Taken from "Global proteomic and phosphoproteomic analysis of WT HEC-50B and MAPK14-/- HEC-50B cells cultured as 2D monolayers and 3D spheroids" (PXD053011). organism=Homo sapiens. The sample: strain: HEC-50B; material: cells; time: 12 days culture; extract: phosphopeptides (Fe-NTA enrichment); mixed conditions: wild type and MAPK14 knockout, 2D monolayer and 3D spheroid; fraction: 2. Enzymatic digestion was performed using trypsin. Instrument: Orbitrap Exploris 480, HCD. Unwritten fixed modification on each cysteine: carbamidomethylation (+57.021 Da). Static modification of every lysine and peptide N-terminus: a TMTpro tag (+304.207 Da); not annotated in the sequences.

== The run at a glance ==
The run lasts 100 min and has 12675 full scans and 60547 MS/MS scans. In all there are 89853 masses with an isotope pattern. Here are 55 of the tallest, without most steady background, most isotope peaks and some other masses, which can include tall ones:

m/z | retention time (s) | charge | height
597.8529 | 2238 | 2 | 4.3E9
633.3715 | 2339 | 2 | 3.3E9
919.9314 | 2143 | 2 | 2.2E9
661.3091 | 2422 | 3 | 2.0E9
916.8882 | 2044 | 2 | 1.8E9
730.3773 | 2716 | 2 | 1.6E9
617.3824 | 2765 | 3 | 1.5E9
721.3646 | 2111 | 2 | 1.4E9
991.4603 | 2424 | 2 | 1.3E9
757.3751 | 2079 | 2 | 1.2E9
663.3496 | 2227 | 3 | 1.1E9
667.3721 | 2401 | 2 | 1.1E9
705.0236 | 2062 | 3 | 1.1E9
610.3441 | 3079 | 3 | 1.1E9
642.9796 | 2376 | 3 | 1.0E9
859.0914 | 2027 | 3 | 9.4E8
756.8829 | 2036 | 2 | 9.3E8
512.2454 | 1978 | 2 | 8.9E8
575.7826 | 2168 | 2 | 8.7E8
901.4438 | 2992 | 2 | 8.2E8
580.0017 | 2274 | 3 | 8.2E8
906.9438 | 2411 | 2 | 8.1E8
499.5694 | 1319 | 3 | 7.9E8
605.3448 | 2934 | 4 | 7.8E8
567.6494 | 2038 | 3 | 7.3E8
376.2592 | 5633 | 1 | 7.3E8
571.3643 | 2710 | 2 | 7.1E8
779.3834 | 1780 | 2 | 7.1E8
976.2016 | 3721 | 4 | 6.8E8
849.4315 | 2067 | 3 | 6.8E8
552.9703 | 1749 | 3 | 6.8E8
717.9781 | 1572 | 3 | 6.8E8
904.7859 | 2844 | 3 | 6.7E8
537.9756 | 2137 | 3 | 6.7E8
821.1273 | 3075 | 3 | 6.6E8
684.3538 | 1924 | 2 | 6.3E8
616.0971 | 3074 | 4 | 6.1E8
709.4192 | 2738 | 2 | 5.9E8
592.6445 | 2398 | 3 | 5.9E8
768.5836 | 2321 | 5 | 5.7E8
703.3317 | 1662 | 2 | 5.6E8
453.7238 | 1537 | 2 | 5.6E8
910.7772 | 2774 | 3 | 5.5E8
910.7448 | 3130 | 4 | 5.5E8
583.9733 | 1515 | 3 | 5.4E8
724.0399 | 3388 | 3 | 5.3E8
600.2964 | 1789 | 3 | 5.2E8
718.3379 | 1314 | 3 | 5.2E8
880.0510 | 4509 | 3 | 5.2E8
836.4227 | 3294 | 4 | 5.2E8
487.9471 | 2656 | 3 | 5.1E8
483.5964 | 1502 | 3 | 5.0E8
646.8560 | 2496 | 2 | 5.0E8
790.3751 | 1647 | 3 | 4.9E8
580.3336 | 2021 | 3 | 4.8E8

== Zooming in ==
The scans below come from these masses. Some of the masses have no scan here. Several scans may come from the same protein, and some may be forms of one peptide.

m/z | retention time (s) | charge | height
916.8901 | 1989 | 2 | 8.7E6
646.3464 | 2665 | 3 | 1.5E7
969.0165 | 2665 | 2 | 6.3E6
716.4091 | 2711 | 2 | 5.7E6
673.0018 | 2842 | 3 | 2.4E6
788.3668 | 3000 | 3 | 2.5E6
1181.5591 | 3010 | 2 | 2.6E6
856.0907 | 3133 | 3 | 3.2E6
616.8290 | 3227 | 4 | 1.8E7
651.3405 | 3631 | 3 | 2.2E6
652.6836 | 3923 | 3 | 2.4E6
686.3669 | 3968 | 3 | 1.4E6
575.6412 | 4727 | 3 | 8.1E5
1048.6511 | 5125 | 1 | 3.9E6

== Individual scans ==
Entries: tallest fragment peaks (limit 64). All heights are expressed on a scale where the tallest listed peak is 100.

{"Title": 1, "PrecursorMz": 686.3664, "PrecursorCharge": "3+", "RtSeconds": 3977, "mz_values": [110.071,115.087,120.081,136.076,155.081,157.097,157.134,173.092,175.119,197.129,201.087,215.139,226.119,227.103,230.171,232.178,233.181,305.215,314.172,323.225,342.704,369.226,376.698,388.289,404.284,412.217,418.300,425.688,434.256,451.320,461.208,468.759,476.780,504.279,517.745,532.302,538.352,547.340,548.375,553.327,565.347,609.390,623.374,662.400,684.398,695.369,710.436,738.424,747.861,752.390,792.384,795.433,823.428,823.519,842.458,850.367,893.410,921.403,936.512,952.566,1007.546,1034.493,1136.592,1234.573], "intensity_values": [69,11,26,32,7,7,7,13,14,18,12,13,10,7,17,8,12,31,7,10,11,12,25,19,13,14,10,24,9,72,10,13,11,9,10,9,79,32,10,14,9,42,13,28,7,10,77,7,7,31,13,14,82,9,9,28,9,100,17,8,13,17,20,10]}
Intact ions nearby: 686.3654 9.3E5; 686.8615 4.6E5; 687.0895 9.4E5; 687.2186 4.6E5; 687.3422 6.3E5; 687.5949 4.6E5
Explained peaks: 451.320 y1, 538.352 y2, 609.390 y3, 710.436 y4, 823.519 y5, 952.566 y6, 476.780 y6 2+, 850.367 b5, 921.403 b6, 1034.493 b7, 1234.573 b9, 532.302 b3-H3PO4, 695.369 b4-H3PO4, 752.390 b5-H3PO4, 823.428 b6-H3PO4, 936.512 b7-H3PO4, 1007.546 b8-H3PO4, 1136.592 b9-H3PO4, 893.410 a6, 155.081 int(TA-H2O), 173.092 int(TA), 197.129 int(IT-H2O), 201.087 int(AE), 215.139 int(IT), 314.172 int(LAE), 136.076 imm(Y), 305.215 intact tag
Plausible peptides: {"TGS(ph)YGALAEITASK": 0.55, "T(ph)GSYGALAEITASK": 0.45}
Protein: Protein phosphatase 1 regulatory subunit 12A (PPP1R12A, O14974)

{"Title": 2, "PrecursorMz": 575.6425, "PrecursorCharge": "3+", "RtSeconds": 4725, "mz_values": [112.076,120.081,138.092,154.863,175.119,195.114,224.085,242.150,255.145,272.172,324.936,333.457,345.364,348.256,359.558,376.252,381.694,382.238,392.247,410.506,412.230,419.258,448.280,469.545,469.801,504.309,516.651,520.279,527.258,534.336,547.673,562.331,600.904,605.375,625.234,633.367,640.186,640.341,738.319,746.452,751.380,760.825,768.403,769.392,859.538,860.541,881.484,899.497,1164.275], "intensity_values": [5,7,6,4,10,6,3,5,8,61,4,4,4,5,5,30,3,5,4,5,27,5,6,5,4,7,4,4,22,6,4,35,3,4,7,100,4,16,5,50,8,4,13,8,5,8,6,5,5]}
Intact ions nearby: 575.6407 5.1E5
Explained peaks: 175.119 y1, 272.172 y2, 625.234 y5, 738.319 y6, 376.252 b1, 562.331 b2, 633.367 b3, 746.452 b4, 859.538 b5, 255.145 y2-NH3, 412.230 y4-H3PO4, 527.258 y5-H3PO4, 640.341 y6-H3PO4, 768.403 y7-H3PO4, 881.484 y8-H3PO4, 348.256 a1, 534.336 a2, 605.375 a3, 242.150 int(LQ)
Plausible peptides: {"AWALLQLDGT(ph)PR": 0.99}
Protein: RIPOR family member 3 (RIPOR3, Q96MK2)

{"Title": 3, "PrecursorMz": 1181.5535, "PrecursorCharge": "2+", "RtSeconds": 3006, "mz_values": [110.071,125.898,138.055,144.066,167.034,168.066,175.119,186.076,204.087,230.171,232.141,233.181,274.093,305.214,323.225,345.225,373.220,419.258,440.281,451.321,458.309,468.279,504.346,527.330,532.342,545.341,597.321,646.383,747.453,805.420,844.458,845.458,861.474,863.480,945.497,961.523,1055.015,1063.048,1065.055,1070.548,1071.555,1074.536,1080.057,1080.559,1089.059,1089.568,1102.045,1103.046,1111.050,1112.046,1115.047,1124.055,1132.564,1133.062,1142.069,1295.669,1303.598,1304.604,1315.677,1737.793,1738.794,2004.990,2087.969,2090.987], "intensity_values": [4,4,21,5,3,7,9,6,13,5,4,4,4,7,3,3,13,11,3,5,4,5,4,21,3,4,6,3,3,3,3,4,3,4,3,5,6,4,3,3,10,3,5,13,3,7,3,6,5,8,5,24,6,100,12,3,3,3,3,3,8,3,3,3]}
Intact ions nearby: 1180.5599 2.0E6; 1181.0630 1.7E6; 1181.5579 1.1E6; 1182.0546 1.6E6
Explained peaks: 175.119 y1, 232.141 y2, 345.225 y3, 458.309 y4, 468.279 b1, 597.321 b2, 1303.598 b10, 1737.793 b13, 527.330 y5-H3PO4, 805.420 y7-H3PO4, 961.523 y8-H3PO4, 440.281 a1, 1132.564 precursor-H3PO4 2+, 305.214 intact tag, 1304.604 b10 13C
Plausible peptides: {"YETSSTSAGDRYDS(ph)LLGR": 0.99}
Protein: Protein phosphatase 1 regulatory subunit 12A (PPP1R12A, O14974)

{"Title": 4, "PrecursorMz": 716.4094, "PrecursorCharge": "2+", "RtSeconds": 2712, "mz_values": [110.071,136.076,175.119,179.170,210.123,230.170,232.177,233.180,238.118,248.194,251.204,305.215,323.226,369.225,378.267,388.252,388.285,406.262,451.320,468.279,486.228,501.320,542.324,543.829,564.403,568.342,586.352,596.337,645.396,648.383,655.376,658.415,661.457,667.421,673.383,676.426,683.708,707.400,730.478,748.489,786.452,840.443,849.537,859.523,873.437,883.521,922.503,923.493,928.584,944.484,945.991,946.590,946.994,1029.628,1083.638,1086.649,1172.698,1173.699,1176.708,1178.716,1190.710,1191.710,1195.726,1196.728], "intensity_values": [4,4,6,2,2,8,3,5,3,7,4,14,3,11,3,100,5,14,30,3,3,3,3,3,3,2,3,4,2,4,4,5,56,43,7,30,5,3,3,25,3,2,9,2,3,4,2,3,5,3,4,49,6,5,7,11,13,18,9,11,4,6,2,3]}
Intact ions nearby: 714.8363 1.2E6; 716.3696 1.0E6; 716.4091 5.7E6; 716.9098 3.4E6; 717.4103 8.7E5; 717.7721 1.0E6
Explained peaks: 451.320 y1, 564.403 y2, 661.457 y3, 748.489 y4, 849.537 y5, 946.590 y6, 486.228 b1, 730.478 y4-H2O, 928.584 y6-H2O, 586.352 b3-H3PO4, 673.383 b4-H3PO4, 883.521 b6-H3PO4, 667.421 precursor-H3PO4 2+, 707.400 precursor-H2O 2+, 305.215 intact tag
Plausible peptides: {"T(ph)PTSPIK": 0.80, "T(ph)PTSPLK": 0.15}
Protein: Protein phosphatase 1 regulatory subunit 12A (PPP1R12A, O14974) (or a close relative)

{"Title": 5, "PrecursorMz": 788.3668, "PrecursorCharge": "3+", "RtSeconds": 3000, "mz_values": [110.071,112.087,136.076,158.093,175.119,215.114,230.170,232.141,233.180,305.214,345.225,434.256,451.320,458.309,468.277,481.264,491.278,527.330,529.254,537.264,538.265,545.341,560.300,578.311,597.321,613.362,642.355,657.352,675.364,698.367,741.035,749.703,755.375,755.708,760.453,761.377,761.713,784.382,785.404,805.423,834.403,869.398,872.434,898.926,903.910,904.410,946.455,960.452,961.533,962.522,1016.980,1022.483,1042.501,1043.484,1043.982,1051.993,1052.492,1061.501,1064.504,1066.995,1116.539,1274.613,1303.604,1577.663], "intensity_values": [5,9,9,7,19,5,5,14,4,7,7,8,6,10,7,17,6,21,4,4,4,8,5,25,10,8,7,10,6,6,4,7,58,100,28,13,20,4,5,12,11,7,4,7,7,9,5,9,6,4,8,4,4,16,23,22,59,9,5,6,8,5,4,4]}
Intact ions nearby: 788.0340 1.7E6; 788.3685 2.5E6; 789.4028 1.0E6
Explained peaks: 175.119 y1, 232.141 y2, 345.225 y3, 458.309 y4, 468.277 b1, 597.321 b2, 698.367 b3, 785.404 b4, 872.434 b5, 1303.604 b10, 869.398 b13 2+, 158.093 y1-NH3, 215.114 y2-NH3, 527.330 y5-H3PO4, 642.355 y6-H3PO4, 805.423 y7-H3PO4, 481.264 y8-H3PO4 2+, 834.403 y16-H3PO4 2+, 898.926 y17-H3PO4 2+, 1042.501 b7-H2O, 903.910 b14-H3PO4 2+, 960.452 b15-H3PO4 2+, 755.375 precursor-H3PO4 3+, 112.087 imm(R-NH3), 136.076 imm(Y), 305.214 intact tag, 755.708 precursor-H3PO4 3+ 13C, 904.410 b14-H3PO4 2+ 13C
Plausible peptides: {"YETSSTSAGDRYDS(ph)LLGR at M+1": 0.99}
Protein: Protein phosphatase 1 regulatory subunit 12A (PPP1R12A, O14974)

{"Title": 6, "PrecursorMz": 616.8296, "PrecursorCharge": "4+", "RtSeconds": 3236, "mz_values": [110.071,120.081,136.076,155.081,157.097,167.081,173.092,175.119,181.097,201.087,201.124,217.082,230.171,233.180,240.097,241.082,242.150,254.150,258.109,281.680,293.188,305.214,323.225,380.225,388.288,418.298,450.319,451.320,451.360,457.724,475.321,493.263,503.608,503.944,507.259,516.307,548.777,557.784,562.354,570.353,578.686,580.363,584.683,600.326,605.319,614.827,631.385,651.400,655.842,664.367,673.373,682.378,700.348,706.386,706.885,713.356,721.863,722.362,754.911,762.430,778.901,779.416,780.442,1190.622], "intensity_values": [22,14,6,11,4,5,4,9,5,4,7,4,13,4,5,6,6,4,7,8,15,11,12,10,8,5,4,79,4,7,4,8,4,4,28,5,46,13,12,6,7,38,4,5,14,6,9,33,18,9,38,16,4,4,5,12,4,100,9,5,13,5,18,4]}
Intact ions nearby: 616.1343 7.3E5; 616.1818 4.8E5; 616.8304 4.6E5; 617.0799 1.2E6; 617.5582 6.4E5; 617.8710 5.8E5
Explained peaks: 451.320 y1, 580.363 y2, 651.400 y3, 780.442 y4, 457.724 b5 2+, 507.259 b6 2+, 557.784 b7 2+, 722.362 b10 2+, 778.901 b11 2+, 562.354 y2-H2O, 281.680 y2-H2O 2+, 762.430 y4-H2O, 631.385 b3-H3PO4, 380.225 b4-H3PO4 2+, 548.777 b7-H2O 2+, 605.319 b8-H2O 2+, 655.842 b9-H2O 2+, 673.373 b10-H3PO4 2+, 713.356 b10-H2O 2+, 157.097 int(GV), 173.092 int(EA-CO), 201.087 int(EA), 201.124 int(VT), 217.082 int(TD), 240.097 int(QE-H2O), 242.150 int(LQ), 258.109 int(QE), 305.214 intact tag
Plausible peptides: {"RS(ph)TQGVTLTDLQEAEK": 0.55, "RST(ph)QGVTLTDLQEAEK": 0.45}
Protein: Protein phosphatase 1 regulatory subunit 12A (PPP1R12A, O14974)

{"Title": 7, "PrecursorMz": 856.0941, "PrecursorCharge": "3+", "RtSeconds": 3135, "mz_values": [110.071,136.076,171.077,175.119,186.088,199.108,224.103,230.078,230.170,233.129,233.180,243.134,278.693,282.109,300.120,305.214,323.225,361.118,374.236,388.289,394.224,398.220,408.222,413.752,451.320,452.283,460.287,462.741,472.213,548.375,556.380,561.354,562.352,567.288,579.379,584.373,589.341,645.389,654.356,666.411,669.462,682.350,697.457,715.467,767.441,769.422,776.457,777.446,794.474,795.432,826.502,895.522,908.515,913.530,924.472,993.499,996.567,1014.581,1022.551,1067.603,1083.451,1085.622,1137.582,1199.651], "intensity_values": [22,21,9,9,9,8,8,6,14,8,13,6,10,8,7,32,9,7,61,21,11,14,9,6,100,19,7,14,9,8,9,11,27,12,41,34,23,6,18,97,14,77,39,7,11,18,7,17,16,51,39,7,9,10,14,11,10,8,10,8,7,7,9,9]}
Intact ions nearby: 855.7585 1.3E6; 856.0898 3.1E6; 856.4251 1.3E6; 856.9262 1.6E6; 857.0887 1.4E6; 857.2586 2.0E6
Explained peaks: 451.320 y1, 579.379 y2, 666.411 y3, 794.474 y4, 908.515 y5, 1022.551 y6, 1137.582 y7, 472.213 b1, 682.350 b3, 795.432 b4, 924.472 b5, 562.352 y2-NH3, 776.457 y4-H2O, 777.446 y4-NH3, 584.373 b3-H3PO4, 697.457 b4-H3PO4, 826.502 b5-H3PO4, 913.530 b6-H3PO4, 993.499 b6-H2O, 1014.581 b7-H3PO4, 1085.622 b8-H3PO4, 1199.651 b9-H3PO4, 654.356 a3, 767.441 a4, 186.088 int(AN), 230.078 int(DN), 243.134 int(IE), 361.118 int(NMD), 305.214 intact tag
Plausible peptides: {"S(ph)PLIESTANMDNNQSQK at M+1": 0.99}
Protein: Protein phosphatase 1 regulatory subunit 12A (PPP1R12A, O14974)

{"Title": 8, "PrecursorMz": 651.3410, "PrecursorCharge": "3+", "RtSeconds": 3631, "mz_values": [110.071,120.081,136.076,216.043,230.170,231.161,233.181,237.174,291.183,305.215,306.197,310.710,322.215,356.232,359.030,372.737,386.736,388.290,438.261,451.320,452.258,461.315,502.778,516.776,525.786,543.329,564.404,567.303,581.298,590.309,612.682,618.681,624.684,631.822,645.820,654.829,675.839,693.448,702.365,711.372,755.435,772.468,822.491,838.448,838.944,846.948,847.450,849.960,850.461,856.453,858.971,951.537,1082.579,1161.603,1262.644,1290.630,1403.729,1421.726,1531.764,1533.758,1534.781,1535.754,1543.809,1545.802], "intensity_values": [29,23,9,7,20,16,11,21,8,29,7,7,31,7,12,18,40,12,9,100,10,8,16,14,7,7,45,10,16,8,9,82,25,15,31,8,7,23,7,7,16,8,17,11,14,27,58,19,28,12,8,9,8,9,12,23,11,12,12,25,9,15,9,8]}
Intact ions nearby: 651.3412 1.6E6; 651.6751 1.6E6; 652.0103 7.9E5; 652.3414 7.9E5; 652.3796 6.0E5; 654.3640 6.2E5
Explained peaks: 451.320 y1, 564.404 y2, 693.448 y3, 822.491 y4, 951.537 y5, 1082.579 y6, 461.315 b1, 231.161 b1 2+, 322.215 b3-H3PO4 2+, 772.468 b4-H3PO4, 386.736 b4-H3PO4 2+, 452.258 b5-H3PO4 2+, 516.776 b6-H3PO4 2+, 581.298 b7-H3PO4 2+, 1290.630 b8-H3PO4, 645.820 b8-H3PO4 2+, 1403.729 b9-H3PO4, 702.365 b9-H3PO4 2+, 618.681 precursor-H3PO4 3+, 305.215 intact tag
Plausible peptides: {"RIS(ph)EMEEELK": 0.99}
Protein: Protein phosphatase 1 regulatory subunit 12A (PPP1R12A, O14974)

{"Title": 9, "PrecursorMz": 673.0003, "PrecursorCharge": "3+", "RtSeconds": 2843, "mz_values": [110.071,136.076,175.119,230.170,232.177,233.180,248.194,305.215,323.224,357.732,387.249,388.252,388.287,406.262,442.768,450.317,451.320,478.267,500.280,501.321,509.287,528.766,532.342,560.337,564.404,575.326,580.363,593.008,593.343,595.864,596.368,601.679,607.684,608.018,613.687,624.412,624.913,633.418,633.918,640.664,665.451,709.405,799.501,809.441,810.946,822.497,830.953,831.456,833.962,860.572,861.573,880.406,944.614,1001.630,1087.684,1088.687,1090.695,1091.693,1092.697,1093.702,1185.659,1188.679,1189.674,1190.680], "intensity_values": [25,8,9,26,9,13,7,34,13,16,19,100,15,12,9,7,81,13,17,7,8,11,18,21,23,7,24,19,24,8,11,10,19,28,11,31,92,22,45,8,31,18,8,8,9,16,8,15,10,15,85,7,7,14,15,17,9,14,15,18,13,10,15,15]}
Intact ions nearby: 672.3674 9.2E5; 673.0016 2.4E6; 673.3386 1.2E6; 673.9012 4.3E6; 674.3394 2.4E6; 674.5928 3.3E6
Explained peaks: 451.320 y1, 580.363 y2, 709.405 y3, 323.224 b3 2+, 357.732 b4-H3PO4 2+, 305.215 intact tag
Plausible peptides: {"RLAS(ph)TS(ph)DIEEK": 0.60, "RLAS(ph)T(ph)SDIEEK": 0.25}
Protein: Protein phosphatase 1 regulatory subunit 12A (PPP1R12A, O14974)

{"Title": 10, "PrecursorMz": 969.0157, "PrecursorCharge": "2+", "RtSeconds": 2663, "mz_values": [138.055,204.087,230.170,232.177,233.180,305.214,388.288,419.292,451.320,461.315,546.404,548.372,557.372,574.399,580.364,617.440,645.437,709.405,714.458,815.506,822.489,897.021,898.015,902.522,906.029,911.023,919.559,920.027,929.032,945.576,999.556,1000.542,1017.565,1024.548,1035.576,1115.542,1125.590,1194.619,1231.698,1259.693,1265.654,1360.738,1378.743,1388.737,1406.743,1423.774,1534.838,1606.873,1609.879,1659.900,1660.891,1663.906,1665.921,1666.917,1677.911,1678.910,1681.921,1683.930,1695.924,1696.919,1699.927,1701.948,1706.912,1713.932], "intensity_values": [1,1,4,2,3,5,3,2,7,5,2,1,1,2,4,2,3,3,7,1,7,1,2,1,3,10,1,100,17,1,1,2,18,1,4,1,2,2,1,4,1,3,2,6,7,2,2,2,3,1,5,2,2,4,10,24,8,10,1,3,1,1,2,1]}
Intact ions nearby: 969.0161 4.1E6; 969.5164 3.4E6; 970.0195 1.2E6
Explained peaks: 451.320 y1, 580.364 y2, 709.405 y3, 822.489 y4, 1024.548 y6, 1125.590 y7, 461.315 b1, 574.399 b2, 645.437 b3, 1115.542 b7, 1194.619 y8-H3PO4, 1265.654 y9-H3PO4, 1378.743 y10-H3PO4, 557.372 b2-NH3, 714.458 b4-H3PO4, 815.506 b5-H3PO4, 1017.565 b7-H3PO4, 1259.693 b9-H3PO4, 1388.737 b10-H3PO4, 546.404 a2, 617.440 a3, 920.027 precursor-H3PO4 2+, 305.214 intact tag
Plausible peptides: {"RLAS(ph)TSDIEEK": 0.95}
Protein: Protein phosphatase 1 regulatory subunit 12A (PPP1R12A, O14974)

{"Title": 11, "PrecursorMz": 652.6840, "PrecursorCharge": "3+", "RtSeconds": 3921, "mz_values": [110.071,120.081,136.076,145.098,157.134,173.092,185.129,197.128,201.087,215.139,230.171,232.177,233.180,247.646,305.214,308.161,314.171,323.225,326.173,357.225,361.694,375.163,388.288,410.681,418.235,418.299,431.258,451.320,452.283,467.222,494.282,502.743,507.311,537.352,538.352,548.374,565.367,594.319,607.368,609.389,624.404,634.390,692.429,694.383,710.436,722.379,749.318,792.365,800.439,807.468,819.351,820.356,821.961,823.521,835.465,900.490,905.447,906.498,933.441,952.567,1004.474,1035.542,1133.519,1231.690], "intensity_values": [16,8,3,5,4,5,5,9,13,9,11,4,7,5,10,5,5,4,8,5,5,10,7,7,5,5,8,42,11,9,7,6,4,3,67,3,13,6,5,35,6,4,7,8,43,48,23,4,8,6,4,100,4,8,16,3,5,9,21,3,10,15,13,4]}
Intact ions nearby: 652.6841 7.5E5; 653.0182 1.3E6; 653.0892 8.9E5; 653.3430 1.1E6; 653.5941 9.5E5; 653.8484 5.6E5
Explained peaks: 451.320 y1, 538.352 y2, 609.389 y3, 710.436 y4, 823.521 y5, 952.567 y6, 749.318 b4, 820.356 b5, 933.441 b6, 1004.474 b7, 1133.519 b8, 692.429 y4-H2O, 431.258 b2-H3PO4, 594.319 b3-H3PO4, 722.379 b5-H3PO4, 835.465 b6-H3PO4, 906.498 b7-H3PO4, 1035.542 b8-H3PO4, 792.365 a5, 905.447 a6, 145.098 int(TA-CO), 157.134 int(AL-CO), 173.092 int(TA), 185.129 int(AL), 197.128 int(IT-H2O), 201.087 int(AE), 215.139 int(IT), 314.171 int(LAE), 136.076 imm(Y), 305.214 intact tag
Plausible peptides: {"GS(ph)YGALAEITASK": 0.99}
Protein: Protein phosphatase 1 regulatory subunit 12A (PPP1R12A, O14974)

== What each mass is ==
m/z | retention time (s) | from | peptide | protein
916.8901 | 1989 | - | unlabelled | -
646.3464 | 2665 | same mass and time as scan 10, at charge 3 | RLAS(ph)TSDIEEK | PPP1R12A
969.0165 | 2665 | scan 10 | RLAS(ph)TSDIEEK | PPP1R12A
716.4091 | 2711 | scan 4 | T(ph)PTSPIK (I or L uncertain) | PPP1R12A (or a close relative)
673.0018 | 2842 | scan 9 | RLAS(ph)TS(ph)DIEEK (site uncertain) | PPP1R12A
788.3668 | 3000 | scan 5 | YETSSTSAGDRYDS(ph)LLGR at M+1 | PPP1R12A
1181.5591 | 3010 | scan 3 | YETSSTSAGDRYDS(ph)LLGR | PPP1R12A
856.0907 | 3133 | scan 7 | S(ph)PLIESTANMDNNQSQK at M+1 | PPP1R12A
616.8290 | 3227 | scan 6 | RS(ph)TQGVTLTDLQEAEK (site uncertain) | PPP1R12A
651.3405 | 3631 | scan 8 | RIS(ph)EMEEELK | PPP1R12A
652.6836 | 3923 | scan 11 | GS(ph)YGALAEITASK | PPP1R12A
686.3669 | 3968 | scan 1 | TGS(ph)YGALAEITASK (site uncertain) | PPP1R12A
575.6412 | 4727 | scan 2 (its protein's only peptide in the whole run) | AWALLQLDGT(ph)PR | RIPOR3 (rests on one peptide)
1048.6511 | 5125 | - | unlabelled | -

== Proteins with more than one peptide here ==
- Scans 1, 3, 4, 5, 6, 7, 8, 9, 10 and 11: 8 peptides of Protein phosphatase 1 regulatory subunit 12A (PPP1R12A, O14974). These scans cover residues 299-315, 406-412, 443-456, 504-514, 694-709, 890-907 and 993-1002 of its 1030 residues. 1 of the peptides could also come from a close relative.